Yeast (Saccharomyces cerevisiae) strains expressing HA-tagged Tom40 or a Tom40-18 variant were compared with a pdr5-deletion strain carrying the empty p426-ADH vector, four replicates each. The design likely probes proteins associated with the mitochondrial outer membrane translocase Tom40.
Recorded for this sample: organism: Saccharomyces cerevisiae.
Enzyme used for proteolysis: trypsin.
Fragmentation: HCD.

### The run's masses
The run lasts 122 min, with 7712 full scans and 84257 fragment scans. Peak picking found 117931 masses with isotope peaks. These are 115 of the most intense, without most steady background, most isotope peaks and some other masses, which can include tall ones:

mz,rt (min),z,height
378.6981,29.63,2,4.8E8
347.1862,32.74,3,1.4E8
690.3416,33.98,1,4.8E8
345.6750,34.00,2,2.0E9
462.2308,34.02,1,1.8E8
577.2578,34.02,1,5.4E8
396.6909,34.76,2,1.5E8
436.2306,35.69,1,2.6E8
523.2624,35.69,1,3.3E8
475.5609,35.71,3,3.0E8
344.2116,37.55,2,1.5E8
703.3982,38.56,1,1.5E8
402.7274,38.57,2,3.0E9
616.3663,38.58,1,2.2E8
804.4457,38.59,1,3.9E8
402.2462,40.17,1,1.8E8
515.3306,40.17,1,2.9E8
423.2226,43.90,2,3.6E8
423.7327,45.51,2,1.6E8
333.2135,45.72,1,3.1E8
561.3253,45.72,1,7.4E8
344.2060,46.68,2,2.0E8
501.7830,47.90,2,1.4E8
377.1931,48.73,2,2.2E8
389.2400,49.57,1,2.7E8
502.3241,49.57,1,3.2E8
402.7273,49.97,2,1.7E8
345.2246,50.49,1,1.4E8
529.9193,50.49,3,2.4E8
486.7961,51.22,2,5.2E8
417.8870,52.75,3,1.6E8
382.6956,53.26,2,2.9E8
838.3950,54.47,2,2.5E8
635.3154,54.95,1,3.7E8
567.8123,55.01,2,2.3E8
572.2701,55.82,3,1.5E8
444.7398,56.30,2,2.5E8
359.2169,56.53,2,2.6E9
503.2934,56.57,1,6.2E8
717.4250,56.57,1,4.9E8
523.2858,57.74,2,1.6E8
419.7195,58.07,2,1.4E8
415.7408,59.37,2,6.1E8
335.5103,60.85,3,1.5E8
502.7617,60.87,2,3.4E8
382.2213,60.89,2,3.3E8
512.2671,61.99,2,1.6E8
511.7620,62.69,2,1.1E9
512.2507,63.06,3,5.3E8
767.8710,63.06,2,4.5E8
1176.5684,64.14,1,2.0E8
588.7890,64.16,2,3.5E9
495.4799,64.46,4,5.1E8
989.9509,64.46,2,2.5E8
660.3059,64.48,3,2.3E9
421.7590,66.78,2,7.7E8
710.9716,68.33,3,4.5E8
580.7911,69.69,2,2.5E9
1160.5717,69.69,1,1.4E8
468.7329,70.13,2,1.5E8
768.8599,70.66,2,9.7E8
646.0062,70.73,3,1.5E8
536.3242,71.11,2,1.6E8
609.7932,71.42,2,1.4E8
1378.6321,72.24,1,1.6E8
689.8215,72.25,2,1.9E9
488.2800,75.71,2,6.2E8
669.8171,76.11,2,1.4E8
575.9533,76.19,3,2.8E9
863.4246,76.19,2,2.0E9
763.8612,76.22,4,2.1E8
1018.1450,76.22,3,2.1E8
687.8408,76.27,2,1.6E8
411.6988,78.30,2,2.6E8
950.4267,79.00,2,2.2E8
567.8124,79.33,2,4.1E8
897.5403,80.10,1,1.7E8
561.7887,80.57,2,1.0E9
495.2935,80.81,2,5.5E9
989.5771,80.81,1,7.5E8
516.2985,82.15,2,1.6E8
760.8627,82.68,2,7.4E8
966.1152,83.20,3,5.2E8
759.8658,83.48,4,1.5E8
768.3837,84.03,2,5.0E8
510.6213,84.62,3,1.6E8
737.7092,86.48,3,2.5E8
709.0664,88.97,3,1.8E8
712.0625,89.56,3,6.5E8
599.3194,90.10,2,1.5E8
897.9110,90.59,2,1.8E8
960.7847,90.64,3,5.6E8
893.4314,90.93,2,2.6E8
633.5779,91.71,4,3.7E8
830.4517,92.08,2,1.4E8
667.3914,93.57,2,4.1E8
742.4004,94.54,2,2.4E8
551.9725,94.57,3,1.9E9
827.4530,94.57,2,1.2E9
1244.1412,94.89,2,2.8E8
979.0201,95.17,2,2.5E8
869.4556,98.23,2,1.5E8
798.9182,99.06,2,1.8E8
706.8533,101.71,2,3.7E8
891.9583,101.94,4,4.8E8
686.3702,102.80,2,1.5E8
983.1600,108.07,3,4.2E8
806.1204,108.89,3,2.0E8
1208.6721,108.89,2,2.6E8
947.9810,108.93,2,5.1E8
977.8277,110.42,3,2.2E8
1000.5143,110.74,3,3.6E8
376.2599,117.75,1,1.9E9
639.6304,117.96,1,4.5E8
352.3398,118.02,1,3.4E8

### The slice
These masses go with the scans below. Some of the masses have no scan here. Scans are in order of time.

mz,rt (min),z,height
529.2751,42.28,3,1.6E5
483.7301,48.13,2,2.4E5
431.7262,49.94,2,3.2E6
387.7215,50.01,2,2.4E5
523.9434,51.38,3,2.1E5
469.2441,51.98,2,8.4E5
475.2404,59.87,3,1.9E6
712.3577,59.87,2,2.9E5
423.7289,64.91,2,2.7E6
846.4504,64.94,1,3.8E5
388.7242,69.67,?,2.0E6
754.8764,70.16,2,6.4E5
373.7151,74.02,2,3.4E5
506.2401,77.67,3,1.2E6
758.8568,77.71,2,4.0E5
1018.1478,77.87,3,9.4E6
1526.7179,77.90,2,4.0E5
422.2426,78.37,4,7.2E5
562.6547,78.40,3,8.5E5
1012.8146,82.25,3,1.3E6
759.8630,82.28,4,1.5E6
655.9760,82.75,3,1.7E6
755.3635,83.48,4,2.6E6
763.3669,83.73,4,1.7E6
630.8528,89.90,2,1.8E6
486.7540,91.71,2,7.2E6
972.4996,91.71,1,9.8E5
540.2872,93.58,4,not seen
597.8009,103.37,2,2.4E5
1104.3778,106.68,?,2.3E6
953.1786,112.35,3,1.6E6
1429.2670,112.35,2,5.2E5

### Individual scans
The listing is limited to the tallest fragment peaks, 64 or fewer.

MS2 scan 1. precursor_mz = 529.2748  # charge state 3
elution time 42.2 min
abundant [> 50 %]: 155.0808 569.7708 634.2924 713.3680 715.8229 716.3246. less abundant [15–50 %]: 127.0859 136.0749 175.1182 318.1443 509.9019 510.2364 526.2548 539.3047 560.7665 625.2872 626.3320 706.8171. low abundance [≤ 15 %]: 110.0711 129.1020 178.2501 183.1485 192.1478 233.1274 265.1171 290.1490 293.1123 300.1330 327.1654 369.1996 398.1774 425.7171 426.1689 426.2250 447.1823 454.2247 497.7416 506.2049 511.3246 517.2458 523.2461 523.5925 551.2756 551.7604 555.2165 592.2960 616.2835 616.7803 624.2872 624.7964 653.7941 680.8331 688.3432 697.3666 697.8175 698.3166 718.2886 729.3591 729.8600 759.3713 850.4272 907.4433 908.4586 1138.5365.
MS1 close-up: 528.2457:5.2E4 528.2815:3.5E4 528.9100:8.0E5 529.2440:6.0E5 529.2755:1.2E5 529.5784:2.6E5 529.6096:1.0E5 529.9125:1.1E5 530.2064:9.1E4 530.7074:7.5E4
Annotation: y1+ +R 175.1182, y5+ 551.2756, y7+ +AH 759.3713, y12++ 624.2872, y13++ +I 680.8331, y13+++ 454.2247, y14++ +P 729.3591, y12-CH4SO++ 592.2960, precursor-NH3+++ 523.5925, H immonium 110.0711, y14++ M+1 729.8600
Sequence: KPIGGNIM[Oxidation]AHSSTTR
Est. probability: 0.90
Other possibilities: none
Probable second peptide in the scan: GPYESGSGHSSGLGHR (3+, m/z 528.91): b2+ 155.0808, b3+ 318.1443, y3+ 369.1996, b4+ 447.1823, y5+ 539.3047, y6+ 626.3320, y7+ 713.3680, y8+ 850.4272, y9+ 907.4433, y12+ 1138.5365

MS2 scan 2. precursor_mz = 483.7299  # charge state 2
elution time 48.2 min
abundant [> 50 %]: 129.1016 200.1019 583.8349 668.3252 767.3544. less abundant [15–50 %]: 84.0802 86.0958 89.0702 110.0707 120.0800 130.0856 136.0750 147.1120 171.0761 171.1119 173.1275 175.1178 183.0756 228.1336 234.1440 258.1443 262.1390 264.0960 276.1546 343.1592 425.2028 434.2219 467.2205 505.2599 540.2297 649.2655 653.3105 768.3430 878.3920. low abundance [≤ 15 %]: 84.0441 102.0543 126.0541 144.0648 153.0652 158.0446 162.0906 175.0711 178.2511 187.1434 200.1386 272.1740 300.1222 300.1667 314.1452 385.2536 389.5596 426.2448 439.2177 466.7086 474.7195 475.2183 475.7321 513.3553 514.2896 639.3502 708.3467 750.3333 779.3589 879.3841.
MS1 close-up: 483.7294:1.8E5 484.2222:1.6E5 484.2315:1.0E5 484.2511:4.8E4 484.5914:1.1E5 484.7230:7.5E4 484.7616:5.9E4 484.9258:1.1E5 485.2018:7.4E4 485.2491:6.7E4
Annotation: y1+ +K 147.1120, y2+ +D 262.1390, y3+ +Y 425.2028, y4+ +D 540.2297, y5+ +I 653.3105, y6+ +N 767.3544, b2+ +AQ 200.1019, b3+ +N 314.1452, y1-H2O+ 129.1016, y1-NH3+ 130.0856, y6-NH3+ 750.3333, y7-NH3+ 878.3920, b2-NH3+ 183.0756, precursor-H2O++ 474.7195, precursor-NH3++ 475.2183, NID internal 343.1592, Q-NH3 immonium 84.0441, K-NH3 immonium 84.0802, L/I immonium 86.0958, Y immonium 136.0750
Sequence: AQNIDYDK
Est. probability: 0.99
Other possibilities: none

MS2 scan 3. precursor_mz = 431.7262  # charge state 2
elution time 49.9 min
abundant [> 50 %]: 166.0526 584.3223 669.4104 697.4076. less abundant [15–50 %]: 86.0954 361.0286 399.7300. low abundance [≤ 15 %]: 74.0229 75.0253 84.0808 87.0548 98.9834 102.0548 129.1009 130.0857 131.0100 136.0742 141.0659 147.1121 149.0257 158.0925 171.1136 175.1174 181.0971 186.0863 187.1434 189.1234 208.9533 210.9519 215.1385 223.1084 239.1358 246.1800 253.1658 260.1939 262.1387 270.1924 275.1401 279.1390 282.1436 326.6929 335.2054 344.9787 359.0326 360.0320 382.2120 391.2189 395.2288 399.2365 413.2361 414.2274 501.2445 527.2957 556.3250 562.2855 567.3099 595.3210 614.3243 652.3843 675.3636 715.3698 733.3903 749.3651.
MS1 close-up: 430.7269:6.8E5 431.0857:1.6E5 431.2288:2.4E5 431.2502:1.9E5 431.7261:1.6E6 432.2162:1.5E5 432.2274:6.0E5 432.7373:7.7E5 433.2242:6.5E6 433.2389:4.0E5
Annotation: y1+ +M[Oxidation] 166.0526, y2+ +L 279.1390, y6+ 749.3651, b2+ +LR 270.1924, b3+ +E 399.2365, b4+ +Q 527.2957, b5+ +G 584.3223, b6+ +L 697.4076, y2-CH4SO+ 215.1385, b2-NH3+ 253.1658, b3-NH3+ 382.2120, a5+ 556.3250, a6+ 669.4104, precursor-CH4SO++ 399.7300, L/I immonium 86.0954, E immonium 102.0548
Sequence: LREQGLM[Oxidation]
Est. probability: 0.99
Other possibilities: none

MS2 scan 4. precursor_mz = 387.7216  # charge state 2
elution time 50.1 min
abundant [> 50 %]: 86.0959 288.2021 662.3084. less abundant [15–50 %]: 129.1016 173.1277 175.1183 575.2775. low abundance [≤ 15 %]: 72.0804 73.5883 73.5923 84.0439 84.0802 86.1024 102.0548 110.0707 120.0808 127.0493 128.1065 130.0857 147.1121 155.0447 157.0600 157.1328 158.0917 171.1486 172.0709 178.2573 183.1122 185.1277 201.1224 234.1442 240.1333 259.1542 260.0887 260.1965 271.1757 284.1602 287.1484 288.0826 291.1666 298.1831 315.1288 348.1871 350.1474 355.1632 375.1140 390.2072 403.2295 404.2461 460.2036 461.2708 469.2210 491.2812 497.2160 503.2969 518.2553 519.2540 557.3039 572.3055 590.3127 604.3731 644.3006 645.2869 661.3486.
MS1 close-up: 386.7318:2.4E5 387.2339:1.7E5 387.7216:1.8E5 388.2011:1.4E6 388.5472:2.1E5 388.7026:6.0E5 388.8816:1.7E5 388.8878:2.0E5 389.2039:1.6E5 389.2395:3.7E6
Annotation: y1+ +K 147.1121, y2+ +S 234.1442, y3+ +G 291.1666, y4+ +G 348.1871, y5+ +I 461.2708, y6+ +E 590.3127, y7+ +A 661.3486, b2+ +LA 185.1277, y1-H2O+ 129.1016, y1-NH3+ 130.0857, y6-H2O+ 572.3055, y6-NH3++ 287.1484, a2+ 157.1328, E-H2O immonium 84.0439, K-NH3 immonium 84.0802, L/I immonium 86.0959, E immonium 102.0548
Sequence: LAEIGGSK
Est. probability: 0.99
Other possibilities: none

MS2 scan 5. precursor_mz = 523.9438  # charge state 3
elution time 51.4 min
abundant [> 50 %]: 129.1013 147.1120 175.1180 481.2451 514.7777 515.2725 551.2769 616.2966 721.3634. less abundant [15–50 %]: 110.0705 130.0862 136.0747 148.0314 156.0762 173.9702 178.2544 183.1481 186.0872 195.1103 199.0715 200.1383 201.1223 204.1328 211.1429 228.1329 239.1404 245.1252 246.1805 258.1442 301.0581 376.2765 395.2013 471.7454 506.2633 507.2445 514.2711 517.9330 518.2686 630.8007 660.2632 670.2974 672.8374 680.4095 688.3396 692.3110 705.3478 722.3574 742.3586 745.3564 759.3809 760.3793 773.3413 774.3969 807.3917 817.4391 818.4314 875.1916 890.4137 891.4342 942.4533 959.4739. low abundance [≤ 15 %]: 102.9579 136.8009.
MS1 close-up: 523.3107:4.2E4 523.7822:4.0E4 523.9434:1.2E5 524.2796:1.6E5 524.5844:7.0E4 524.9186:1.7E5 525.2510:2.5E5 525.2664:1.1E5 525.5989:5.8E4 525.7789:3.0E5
Compared with scan 1, this peptide measures about 15.99 Da lighter. Recurring here: scan 1's y1+, y5+ and y7+. Shifted by that mass, divided by the ion's charge: scan 1's y12++ to 616.2966, y13++ to 672.8374, y14++ to 721.3634.
Annotation: y1+ +R 175.1180, y5+ 551.2769, y6+ +H 688.3396, y7+ +A 759.3809, y8+ +M 890.4137, y12++ 616.2966, y13++ +I 672.8374, y14++ +P 721.3634, y14+++ 481.2451, b7+ 680.4095, precursor-H2O+++ 517.9330, precursor-NH3+++ 518.2686, IGG internal 228.1329, H immonium 110.0705
Sequence: KPIGGNIMAHSSTTR
Est. probability: 0.99
Other possibilities: none

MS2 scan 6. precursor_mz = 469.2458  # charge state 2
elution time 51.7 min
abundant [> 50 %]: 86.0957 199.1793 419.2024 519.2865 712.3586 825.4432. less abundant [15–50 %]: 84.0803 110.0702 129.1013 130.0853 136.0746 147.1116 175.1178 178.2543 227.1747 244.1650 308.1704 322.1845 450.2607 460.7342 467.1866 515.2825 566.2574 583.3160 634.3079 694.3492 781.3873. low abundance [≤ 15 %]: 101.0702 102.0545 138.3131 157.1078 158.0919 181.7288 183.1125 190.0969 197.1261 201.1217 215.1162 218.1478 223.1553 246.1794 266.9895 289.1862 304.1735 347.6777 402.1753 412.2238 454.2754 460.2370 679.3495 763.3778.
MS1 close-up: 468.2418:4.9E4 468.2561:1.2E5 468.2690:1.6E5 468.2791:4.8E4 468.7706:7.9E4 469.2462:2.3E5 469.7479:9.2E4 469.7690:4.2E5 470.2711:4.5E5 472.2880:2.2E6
Annotation: y1+ +R 175.1178, y5+ 519.2865, y6+ +D 634.3079, y7+ +F 781.3873, b2+ +RF 304.1735, b3+ +D 419.2024, b7+ 763.3778, y1-H2O+ 157.1078, y1-NH3+ 158.0919, b3-NH3+ 402.1753, precursor-H2O++ 460.2370, precursor-NH3++ 460.7342, L/I immonium 86.0957
Sequence: RFDSGLSR
Est. probability: 0.95
Other possibilities: none

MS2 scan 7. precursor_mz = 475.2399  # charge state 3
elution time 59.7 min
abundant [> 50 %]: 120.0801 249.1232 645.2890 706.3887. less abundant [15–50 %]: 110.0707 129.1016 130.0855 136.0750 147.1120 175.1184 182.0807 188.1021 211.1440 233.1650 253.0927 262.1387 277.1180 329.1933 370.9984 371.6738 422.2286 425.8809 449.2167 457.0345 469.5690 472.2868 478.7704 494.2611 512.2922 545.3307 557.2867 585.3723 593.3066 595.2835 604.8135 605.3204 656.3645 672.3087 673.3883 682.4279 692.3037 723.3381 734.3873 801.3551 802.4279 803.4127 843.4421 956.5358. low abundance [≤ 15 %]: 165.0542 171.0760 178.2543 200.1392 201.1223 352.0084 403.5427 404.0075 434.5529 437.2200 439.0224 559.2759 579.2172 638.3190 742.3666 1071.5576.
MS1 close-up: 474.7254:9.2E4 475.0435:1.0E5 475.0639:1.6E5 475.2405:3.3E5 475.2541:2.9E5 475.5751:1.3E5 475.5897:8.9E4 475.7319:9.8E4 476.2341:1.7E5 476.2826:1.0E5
Annotation: y1+ +Y 182.0807, y5+ 593.3066, y6+ +L 706.3887, y7+ +H 843.4421, y7++ 422.2286, y8+ +L 956.5358, y8++ 478.7704, y9+ +D 1071.5576, y10++ +H 604.8135, y10+++ 403.5427, b8++ 494.2611, a2+ 188.1021, precursor-NH3+++ 469.5690, H immonium 110.0707, Y immonium 136.0750, y10++ M+1 605.3204
Sequence: NTHDLHLRPGTY
Est. probability: 0.99
Other possibilities: none

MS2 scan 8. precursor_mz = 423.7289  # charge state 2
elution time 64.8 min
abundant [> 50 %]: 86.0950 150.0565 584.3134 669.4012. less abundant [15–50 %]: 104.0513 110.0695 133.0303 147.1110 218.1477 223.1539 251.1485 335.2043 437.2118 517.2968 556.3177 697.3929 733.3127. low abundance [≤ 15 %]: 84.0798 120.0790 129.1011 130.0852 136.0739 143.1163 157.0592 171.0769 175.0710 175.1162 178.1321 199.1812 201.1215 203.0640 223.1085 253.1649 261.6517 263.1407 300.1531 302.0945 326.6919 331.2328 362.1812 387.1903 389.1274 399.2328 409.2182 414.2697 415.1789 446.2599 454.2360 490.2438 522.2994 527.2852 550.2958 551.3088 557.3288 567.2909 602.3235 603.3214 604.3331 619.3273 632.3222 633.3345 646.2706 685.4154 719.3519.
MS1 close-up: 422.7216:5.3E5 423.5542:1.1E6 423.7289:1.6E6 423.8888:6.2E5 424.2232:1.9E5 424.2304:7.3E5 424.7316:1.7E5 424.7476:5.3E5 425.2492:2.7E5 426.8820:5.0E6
Relative to scan 3, this peptide measures about 15.99 Da lighter. The peaks in common include scan 3's b3+, b4+, b5+ and b6+. Moved by the same mass: that scan's y1+ to 150.0565, y2+ to 263.1407.
Annotation: y1+ +M 150.0565, y2+ +L 263.1407, b3+ +LRE 399.2328, b4+ +Q 527.2852, b5+ +G 584.3134, b6+ +L 697.3929, b2-NH3+ 253.1649, b5-NH3+ 567.2909, a5+ 556.3177, a6+ 669.4012, L/I immonium 86.0950, M immonium 104.0513
Sequence: LREQGLM
Est. probability: 0.85
Other possibilities: none of these - 0.15

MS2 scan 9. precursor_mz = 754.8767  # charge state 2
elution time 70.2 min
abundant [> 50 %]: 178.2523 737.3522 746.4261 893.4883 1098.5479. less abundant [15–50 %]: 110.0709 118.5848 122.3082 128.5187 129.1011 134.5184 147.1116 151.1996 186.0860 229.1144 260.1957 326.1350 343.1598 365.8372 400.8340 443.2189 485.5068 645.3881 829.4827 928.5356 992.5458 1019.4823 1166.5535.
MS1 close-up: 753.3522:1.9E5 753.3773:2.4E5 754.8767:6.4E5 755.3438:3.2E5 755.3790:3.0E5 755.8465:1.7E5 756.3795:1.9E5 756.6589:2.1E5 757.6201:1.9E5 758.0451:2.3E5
Annotation: y1+ +K 147.1116, y2+ +L 260.1957, y6+ 645.3881, y7+ +T 746.4261, y8+ +M[+15.9949] 893.4883, y9+ +V 992.5458, b2+ +LD 229.1144, b3+ +N 343.1598, y1-H2O+ 129.1011, y9-CH4SO+ 928.5356, b3-NH3+ 326.1350
Sequence: LDNC[+71.0371]VM[+15.9949]TSQGILK
Est. probability: 0.90
Other possibilities: none

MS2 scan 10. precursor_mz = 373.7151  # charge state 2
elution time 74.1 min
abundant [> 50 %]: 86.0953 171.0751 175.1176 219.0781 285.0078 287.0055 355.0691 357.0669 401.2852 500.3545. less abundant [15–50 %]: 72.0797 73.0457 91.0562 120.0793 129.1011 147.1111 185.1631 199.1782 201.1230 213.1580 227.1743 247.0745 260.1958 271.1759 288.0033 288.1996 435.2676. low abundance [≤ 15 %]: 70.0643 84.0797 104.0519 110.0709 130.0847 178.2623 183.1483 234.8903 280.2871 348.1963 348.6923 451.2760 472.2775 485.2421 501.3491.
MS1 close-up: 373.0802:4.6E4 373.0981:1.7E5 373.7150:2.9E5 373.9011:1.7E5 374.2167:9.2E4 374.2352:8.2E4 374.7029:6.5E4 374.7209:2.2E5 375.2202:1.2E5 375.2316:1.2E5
Annotation: -
Sequence: no reliable match

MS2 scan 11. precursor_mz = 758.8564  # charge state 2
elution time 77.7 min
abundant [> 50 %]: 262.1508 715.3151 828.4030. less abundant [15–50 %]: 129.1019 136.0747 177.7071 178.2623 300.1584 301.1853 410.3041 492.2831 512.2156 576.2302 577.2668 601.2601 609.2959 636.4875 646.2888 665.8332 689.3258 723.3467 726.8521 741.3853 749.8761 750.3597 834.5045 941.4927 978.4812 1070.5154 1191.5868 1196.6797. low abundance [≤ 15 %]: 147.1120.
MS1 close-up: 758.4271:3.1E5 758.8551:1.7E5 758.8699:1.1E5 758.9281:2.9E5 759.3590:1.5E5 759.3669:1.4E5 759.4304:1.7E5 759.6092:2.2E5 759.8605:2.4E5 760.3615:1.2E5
Annotation: y2+ +SR 262.1508, y5+ +HSD 601.2601, y6+ +N 715.3151, y7+ +L 828.4030, y8+ +L 941.4927, y9+ +E 1070.5154, y10++ +M[Oxidation] 609.2959, y11++ +I 665.8332, y12++ +D 723.3467, b3+ +ADI 300.1584, b5+ +M[Oxidation]E 576.2302, b6+ +L 689.3258, precursor-NH3++ 750.3597
Sequence: ADIM[Oxidation]ELLNHSDSR
Est. probability: 0.99
Other possibilities: none

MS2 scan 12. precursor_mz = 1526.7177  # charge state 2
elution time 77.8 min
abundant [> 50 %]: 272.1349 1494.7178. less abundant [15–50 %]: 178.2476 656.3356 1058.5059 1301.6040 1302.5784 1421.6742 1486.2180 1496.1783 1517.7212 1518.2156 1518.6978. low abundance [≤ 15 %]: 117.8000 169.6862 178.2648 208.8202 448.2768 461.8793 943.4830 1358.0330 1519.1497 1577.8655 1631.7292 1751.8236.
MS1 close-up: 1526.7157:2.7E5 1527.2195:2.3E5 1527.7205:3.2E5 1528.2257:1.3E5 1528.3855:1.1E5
Annotation: y4+ 448.2768, y13+ 1421.6742, y16+ +SKD 1751.8236, b2+ +RD 272.1349, b6+ 656.3356, b9+ +SVT 943.4830, b10+ +D 1058.5059, b12+ +QD 1301.6040, b15+ +SKD 1631.7292, y14-H2O+ 1518.6978, precursor-CH4SO++ 1494.7178, precursor-H2O++ 1517.7212, precursor-NH3++ 1518.2156
Sequence: RDGVLDSVTDQDSKDSTYSM[Oxidation]SSTLSLTK
Est. probability: 0.90
Other possibilities: none

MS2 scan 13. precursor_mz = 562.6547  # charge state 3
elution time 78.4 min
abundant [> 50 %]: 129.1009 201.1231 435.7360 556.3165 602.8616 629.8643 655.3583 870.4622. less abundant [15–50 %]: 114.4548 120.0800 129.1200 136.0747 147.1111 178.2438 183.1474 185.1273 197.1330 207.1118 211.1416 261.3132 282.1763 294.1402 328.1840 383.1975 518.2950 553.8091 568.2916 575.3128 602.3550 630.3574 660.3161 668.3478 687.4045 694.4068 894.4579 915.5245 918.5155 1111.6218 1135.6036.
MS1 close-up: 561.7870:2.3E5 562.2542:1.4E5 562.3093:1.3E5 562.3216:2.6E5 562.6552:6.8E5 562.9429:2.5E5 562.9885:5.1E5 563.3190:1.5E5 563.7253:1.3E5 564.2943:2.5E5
Annotation: y4+ 518.2950, y5+ +H 655.3583, y5++ 328.1840, y7+ +FI 915.5245, y9+ +PV 1111.6218, y9++ 556.3165, y10++ +F 629.8643, b5+ 575.3128, b8+ +PVF 918.5155, F immonium 120.0800
Sequence: DAIKFPVFIHSQKR
Est. probability: 0.90
Other possibilities: none

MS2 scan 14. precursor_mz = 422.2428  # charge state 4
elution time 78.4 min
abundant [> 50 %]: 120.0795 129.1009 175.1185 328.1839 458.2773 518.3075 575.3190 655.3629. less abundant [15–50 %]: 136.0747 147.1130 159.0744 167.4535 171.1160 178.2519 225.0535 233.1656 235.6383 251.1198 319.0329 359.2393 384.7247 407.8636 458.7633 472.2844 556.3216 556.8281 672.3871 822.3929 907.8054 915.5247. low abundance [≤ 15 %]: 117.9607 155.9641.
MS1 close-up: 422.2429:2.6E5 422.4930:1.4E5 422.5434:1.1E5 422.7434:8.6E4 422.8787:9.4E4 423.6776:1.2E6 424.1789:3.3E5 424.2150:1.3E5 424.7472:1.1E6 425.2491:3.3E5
Same neutral mass as scan 13, at another charge and at about the same time. The peaks in common include scan 13's b5+, y4+, y5+, y5++, y7+ and y9++.
Annotation: y1+ +R 175.1185, y4+ +SQK 518.3075, y5+ +H 655.3629, y5++ 328.1839, y6++ +I 384.7247, y7+ +F 915.5247, y9++ +PV 556.3216, b5+ 575.3190, a2+ 159.0744, F immonium 120.0795, y9++ M+1 556.8281
Sequence: DAIKFPVFIHSQKR
Est. probability: 0.90
Other possibilities: none

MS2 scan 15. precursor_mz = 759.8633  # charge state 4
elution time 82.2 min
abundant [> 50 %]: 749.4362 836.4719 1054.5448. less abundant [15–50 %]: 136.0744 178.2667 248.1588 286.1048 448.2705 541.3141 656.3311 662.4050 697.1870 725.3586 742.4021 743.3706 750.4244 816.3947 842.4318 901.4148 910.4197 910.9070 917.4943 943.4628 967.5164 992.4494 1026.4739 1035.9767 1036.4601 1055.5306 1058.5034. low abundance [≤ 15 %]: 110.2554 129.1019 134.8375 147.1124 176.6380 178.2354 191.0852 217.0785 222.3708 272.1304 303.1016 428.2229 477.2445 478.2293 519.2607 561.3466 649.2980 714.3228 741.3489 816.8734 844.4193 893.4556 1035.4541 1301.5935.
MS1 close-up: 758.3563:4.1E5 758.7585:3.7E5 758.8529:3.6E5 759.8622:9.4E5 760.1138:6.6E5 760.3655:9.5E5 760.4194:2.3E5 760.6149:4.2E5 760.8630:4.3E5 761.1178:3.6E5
Against scan 12, the neutral mass is about 16.00 Da lighter. Shared peaks include that scan's b2+, b6+, b9+, b10+, b12+ and y4+.
Annotation: y1+ +K 147.1124, y2+ +T 248.1588, y4+ +SL 448.2705, y6+ +TL 662.4050, y7+ +S 749.4362, y8+ +S 836.4719, y9+ +M 967.5164, y10+ +S 1054.5448, b2+ +RD 272.1304, b4+ +GV 428.2229, b5+ +L 541.3141, b6+ +D 656.3311, b7+ +S 743.3706, b8+ +V 842.4318, b9+ +T 943.4628, b10+ +D 1058.5034, b12+ +QD 1301.5935, b15++ +SKD 816.3947, b17++ +ST 910.4197, b19++ +YS 1035.4541, y1-H2O+ 129.1019, y10-NH3++ 519.2607, b7-H2O+ 725.3586, b17-H2O++ 901.4148, b19-H2O++ 1026.4739, TD internal 217.0785, Y immonium 136.0744
Sequence: RDGVLDSVTDQDSKDSTYSMSSTLSLTK
Est. probability: 0.99
Other possibilities: none

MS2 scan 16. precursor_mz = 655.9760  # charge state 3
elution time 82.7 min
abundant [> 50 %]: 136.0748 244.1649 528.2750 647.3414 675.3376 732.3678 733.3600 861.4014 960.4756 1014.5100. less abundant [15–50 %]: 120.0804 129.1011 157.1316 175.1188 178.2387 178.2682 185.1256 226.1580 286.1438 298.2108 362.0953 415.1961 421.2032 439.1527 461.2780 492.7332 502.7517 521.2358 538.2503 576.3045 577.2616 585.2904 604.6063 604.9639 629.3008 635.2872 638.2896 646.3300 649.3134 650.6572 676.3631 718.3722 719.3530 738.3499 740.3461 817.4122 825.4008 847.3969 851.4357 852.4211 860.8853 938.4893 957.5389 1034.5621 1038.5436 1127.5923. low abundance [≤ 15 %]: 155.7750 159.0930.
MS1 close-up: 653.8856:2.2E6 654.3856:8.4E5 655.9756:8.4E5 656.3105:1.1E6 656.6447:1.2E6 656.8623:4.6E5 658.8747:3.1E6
Annotation: -
Sequence: no peptide assigned

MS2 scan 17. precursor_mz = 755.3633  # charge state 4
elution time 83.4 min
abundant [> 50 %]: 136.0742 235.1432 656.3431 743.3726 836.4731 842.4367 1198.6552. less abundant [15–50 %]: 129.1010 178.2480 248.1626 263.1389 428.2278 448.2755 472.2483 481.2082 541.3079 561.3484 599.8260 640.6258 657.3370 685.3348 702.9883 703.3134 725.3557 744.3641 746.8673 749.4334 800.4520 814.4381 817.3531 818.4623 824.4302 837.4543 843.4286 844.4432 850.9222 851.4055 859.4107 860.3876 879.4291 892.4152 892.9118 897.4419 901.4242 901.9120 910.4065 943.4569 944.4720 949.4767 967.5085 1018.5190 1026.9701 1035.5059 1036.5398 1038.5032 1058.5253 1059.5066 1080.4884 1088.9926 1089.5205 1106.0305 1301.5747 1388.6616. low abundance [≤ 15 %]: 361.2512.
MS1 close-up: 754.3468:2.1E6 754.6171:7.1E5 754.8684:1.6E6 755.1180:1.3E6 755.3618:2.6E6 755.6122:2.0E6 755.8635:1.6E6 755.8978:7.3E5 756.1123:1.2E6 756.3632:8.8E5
Compared with scan 15, this peptide measures about 18.00 Da lighter. Recurring here: scan 15's b10+, b12+, b17++, y2+, y4+, y7+, y8+ and y9+. Moved by the same mass: scan 15's y10+ to 1036.5398.
Annotation: y2+ +TK 248.1626, y3+ +L 361.2512, y4+ +S 448.2755, y7+ +STL 749.4334, y8+ +S 836.4731, y9+ +M 967.5085, y10+ +S[Dehydrated] 1036.5398, y16++ 859.4107, y20++ 1088.9926, y25+++ 897.4419, b4+ 428.2278, b5+ +L 541.3079, b6+ +D 656.3431, b7+ +S 743.3726, b8+ +V 842.4367, b9++ +T 472.2483, b10+ +D 1058.5253, b12+ +QD 1301.5747, b17++ 910.4065, y1-H2O+ 129.1010, y8-H2O+ 818.4623, y10-H2O+ 1018.5190, y13-H2O++ 685.3348, y16-NH3++ 850.9222, y20-NH3++ 1080.4884, b7-H2O+ 725.3557, b8-H2O+ 824.4302, b17-H2O++ 901.4242, b17-NH3++ 901.9120, a8+ 814.4381, Y immonium 136.0742
Sequence: RDGVLDSVTDQDSKDSTYS[Dehydrated]MSSTLSLTK
Est. probability: 0.70
Other possibilities: RDGVLDSVTDQDSKDSTYSMS[Dehydrated]STLSLTK - 0.10; none of these - 0.20
The doubt is over which residue is modified.

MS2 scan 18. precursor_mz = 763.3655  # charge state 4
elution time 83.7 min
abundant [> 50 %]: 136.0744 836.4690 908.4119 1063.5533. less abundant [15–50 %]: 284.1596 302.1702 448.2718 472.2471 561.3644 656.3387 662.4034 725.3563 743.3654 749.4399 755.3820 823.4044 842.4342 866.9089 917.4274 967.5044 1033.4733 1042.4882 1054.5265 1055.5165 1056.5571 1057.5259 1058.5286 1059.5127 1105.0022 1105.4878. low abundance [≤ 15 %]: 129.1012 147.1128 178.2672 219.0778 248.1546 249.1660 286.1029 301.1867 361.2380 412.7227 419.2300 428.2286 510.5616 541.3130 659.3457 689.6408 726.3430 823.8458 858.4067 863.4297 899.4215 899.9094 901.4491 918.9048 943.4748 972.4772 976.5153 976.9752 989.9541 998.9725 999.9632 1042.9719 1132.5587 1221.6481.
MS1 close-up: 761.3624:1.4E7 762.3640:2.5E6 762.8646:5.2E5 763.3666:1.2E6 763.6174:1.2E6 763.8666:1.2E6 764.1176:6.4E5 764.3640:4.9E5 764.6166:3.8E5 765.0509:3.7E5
Annotation: -
Sequence: none found

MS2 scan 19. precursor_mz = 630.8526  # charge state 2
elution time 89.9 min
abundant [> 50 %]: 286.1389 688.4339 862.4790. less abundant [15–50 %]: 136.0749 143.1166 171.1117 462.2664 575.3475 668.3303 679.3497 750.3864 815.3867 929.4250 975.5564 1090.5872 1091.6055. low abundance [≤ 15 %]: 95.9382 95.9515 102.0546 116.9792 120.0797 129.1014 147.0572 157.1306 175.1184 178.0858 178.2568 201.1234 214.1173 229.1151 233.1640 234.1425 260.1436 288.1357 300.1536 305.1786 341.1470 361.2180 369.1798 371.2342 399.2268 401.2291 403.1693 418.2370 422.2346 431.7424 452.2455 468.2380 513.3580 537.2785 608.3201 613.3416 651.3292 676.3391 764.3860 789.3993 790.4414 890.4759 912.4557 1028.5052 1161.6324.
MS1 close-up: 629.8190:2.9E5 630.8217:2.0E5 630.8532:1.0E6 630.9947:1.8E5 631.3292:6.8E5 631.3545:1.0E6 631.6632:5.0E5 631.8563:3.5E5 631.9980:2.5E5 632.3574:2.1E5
Annotation: y1+ +R 175.1184, y3+ +SV 361.2180, y4+ +T 462.2664, y5+ +I 575.3475, y6+ +L 688.4339, y7+ +C[+71.0371] 862.4790, y7++ 431.7424, y8+ +L 975.5564, y9+ +D 1090.5872, y10+ +A 1161.6324, b2+ +VA 171.1117, b3+ +D 286.1389, b4+ +L 399.2268, y9-NH3++ 537.2785, a2+ 143.1166, LC[+71.0371]-CO internal 260.1436, LC[+71.0371] internal 288.1357, ADL internal 300.1536
Sequence: VADLC[+71.0371]LITSVR
Est. probability: 0.90
Other possibilities: none
Probable second peptide in the scan: VQTHAAAALVNFSEFASK (3+, m/z 631.00): y2+ 234.1425, y3+ 305.1786, y4+ 452.2455, b7+ 679.3497, b8+ 750.3864, y7+ 815.3867, y9+ 1028.5052

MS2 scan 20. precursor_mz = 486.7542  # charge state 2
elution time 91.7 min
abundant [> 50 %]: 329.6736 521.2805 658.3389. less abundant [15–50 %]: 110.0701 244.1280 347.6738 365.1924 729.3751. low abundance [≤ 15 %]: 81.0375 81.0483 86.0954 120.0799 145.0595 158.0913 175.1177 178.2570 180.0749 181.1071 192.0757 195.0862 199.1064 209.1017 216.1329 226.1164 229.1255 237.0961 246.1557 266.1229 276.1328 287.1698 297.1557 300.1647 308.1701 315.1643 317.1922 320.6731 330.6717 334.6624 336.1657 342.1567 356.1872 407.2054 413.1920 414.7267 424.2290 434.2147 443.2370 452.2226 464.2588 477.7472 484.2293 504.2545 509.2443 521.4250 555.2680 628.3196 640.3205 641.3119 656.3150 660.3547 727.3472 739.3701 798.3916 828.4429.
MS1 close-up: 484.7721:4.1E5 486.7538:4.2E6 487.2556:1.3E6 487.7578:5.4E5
Annotation: y1+ +R 175.1177, y2+ +A 246.1557, y3+ +A 317.1922, y4+ +F 464.2588, y5+ +G 521.2805, y6+ +H 658.3389, y6++ 329.6736, y7+ +A 729.3751, y7++ 365.1924, y8+ +V 828.4429, y8++ 414.7267, y9++ +G 443.2370, b2+ +SG 145.0595, b3+ +V 244.1280, b4+ +A 315.1643, b5+ +H 452.2226, b6+ +G 509.2443, b7+ +F 656.3150, b8+ +A 727.3472, b9+ +A 798.3916, y1-NH3+ 158.0913, y2-NH3+ 229.1255, y3-NH3+ 300.1647, y5-NH3+ 504.2545, y6-NH3+ 641.3119, b3-H2O+ 226.1164, b4-H2O+ 297.1557, b5-H2O+ 434.2147, a3+ 216.1329, a4+ 287.1698, a5+ 424.2290, a7+ 628.3196, precursor-H2O++ 477.7472, AH-CO internal 181.1071, HG internal 195.0862, AH internal 209.1017, AHG internal 266.1229, GFA internal 276.1328, VAH internal 308.1701, HGF internal 342.1567, AHGF internal 413.1920, H immonium 110.0701, F immonium 120.0799
Sequence: SGVAHGFAAR
Est. probability: 0.99
Other possibilities: none

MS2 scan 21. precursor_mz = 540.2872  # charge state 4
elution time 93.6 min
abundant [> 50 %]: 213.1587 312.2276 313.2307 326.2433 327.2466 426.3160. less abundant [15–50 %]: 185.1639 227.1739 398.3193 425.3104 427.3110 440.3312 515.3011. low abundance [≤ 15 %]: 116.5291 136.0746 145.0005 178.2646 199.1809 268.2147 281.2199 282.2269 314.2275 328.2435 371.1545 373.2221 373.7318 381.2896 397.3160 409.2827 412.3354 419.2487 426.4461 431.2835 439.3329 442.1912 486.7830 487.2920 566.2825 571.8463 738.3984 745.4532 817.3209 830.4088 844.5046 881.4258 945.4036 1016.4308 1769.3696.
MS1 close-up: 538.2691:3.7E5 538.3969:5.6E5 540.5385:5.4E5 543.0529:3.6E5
Annotation: y3+ +MLR 419.2487, y4+ +M[Oxidation] 566.2825, y7+ +DTY 945.4036, b7+ 745.4532, b7++ 373.2221, b8+ +V 844.5046, b9++ +Q 486.7830, b10++ +G 515.3011, b11++ +L 571.8463, Y immonium 136.0746
Sequence: HRPIALGVQGLADTYM[Oxidation]MLR
Est. probability: 0.70
Other possibilities: HRPIALGVQGLADTYMM[Oxidation]LR - 0.20
The doubt is over which residue is modified.

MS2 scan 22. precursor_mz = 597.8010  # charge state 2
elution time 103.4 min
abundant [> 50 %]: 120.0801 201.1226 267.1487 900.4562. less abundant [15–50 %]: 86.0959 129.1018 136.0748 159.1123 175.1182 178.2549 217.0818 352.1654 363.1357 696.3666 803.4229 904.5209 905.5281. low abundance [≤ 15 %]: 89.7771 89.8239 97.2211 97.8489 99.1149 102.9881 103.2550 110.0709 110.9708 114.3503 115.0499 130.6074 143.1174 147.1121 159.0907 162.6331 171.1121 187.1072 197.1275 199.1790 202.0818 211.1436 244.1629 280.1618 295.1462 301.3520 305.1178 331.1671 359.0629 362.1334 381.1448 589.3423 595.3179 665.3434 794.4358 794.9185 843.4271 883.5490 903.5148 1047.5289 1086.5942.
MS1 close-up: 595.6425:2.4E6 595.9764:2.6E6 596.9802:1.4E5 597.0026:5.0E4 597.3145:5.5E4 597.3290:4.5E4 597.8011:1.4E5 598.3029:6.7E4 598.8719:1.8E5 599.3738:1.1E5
Annotation: y1+ +R 175.1182, y5+ 595.3179, y6+ +T 696.3666, y7+ +F 843.4271, y8+ +G 900.4562, y9+ +F 1047.5289, b2+ +FF 295.1462, b3+ +G 352.1654, a2+ 267.1487, F immonium 120.0801
Sequence: FFGFTSSFVR
Est. probability: 0.99
Other possibilities: none

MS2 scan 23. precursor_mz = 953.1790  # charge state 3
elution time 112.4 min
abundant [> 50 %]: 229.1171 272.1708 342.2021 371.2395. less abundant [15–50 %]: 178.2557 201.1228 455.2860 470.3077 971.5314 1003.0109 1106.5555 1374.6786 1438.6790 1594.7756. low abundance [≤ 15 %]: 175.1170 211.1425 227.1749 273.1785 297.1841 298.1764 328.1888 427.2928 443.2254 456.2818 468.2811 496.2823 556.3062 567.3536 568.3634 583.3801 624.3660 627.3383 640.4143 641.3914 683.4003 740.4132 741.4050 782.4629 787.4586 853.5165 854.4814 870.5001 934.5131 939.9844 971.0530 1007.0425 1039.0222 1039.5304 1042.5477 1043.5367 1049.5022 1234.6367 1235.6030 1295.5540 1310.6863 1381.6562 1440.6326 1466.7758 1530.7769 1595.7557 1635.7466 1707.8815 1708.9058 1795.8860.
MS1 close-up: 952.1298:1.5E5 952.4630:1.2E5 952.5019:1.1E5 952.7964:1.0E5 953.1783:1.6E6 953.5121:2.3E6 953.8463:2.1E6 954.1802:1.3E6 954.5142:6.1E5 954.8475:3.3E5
Annotation: y1+ +R 175.1170, y2+ +P 272.1708, y3+ +V 371.2395, y4+ +V 470.3077, y6+ +GI 640.4143, y8+ +M[Oxidation]F 934.5131, y10+ +GD 1106.5555, y11+ +Q 1234.6367, y12+ +M[Oxidation] 1381.6562, y13+ +G 1438.6790, y15+ +GV 1594.7756, y16+ +L 1707.8815, y19++ +PLS 1003.0109, b2+ +DL 229.1171, b3+ +L 342.2021, b4+ +L 455.2860, b5+ +L 568.3634, b6+ +D 683.4003, b7+ +V 782.4629, b8+ +A 853.5165, y13-CH4SO+ 1374.6786, y15-CH4SO+ 1530.7769, a2+ 201.1228, a4+ 427.2928, PL internal 211.1425, LL internal 227.1749, PLS internal 298.1764, LDV internal 328.1888, PLSLG internal 468.2811
Sequence: DLLLLDVAPLSLGVGM[Oxidation]QGDM[Oxidation]FGIVVPR
Est. probability: 0.99
Other possibilities: none

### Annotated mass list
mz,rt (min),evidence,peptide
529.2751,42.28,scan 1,KPIGGNIM[Oxidation]AHSSTTR
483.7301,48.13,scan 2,AQNIDYDK
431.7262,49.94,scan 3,LREQGLM[Oxidation]
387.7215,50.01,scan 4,LAEIGGSK
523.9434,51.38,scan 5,KPIGGNIMAHSSTTR
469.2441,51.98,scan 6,RFDSGLSR
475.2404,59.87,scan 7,NTHDLHLRPGTY
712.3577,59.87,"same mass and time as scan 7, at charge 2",NTHDLHLRPGTY
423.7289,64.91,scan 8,LREQGLM
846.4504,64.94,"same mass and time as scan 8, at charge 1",LREQGLM
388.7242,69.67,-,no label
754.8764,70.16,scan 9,LDNC[+71.0371]VM[+15.9949]TSQGILK
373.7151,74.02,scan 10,no label
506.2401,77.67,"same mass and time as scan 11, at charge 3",ADIM[Oxidation]ELLNHSDSR
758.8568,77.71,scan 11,ADIM[Oxidation]ELLNHSDSR
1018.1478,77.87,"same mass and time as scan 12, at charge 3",RDGVLDSVTDQDSKDSTYSM[Oxidation]SSTLSLTK
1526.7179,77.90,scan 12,RDGVLDSVTDQDSKDSTYSM[Oxidation]SSTLSLTK
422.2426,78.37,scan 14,DAIKFPVFIHSQKR
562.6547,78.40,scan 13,DAIKFPVFIHSQKR
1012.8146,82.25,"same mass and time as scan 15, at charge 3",RDGVLDSVTDQDSKDSTYSMSSTLSLTK
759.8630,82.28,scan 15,RDGVLDSVTDQDSKDSTYSMSSTLSLTK
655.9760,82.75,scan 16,no label
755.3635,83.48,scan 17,RDGVLDSVTDQDSKDSTYS[Dehydrated]MSSTLSLTK (uncertain)
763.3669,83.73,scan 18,no label
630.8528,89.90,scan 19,VADLC[+71.0371]LITSVR
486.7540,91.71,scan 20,SGVAHGFAAR
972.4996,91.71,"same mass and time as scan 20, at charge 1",SGVAHGFAAR
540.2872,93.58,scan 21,HRPIALGVQGLADTYM[Oxidation]MLR (site uncertain)
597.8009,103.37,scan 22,FFGFTSSFVR
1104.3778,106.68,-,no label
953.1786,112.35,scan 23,DLLLLDVAPLSLGVGM[Oxidation]QGDM[Oxidation]FGIVVPR
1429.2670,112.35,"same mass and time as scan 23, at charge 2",DLLLLDVAPLSLGVGM[Oxidation]QGDM[Oxidation]FGIVVPR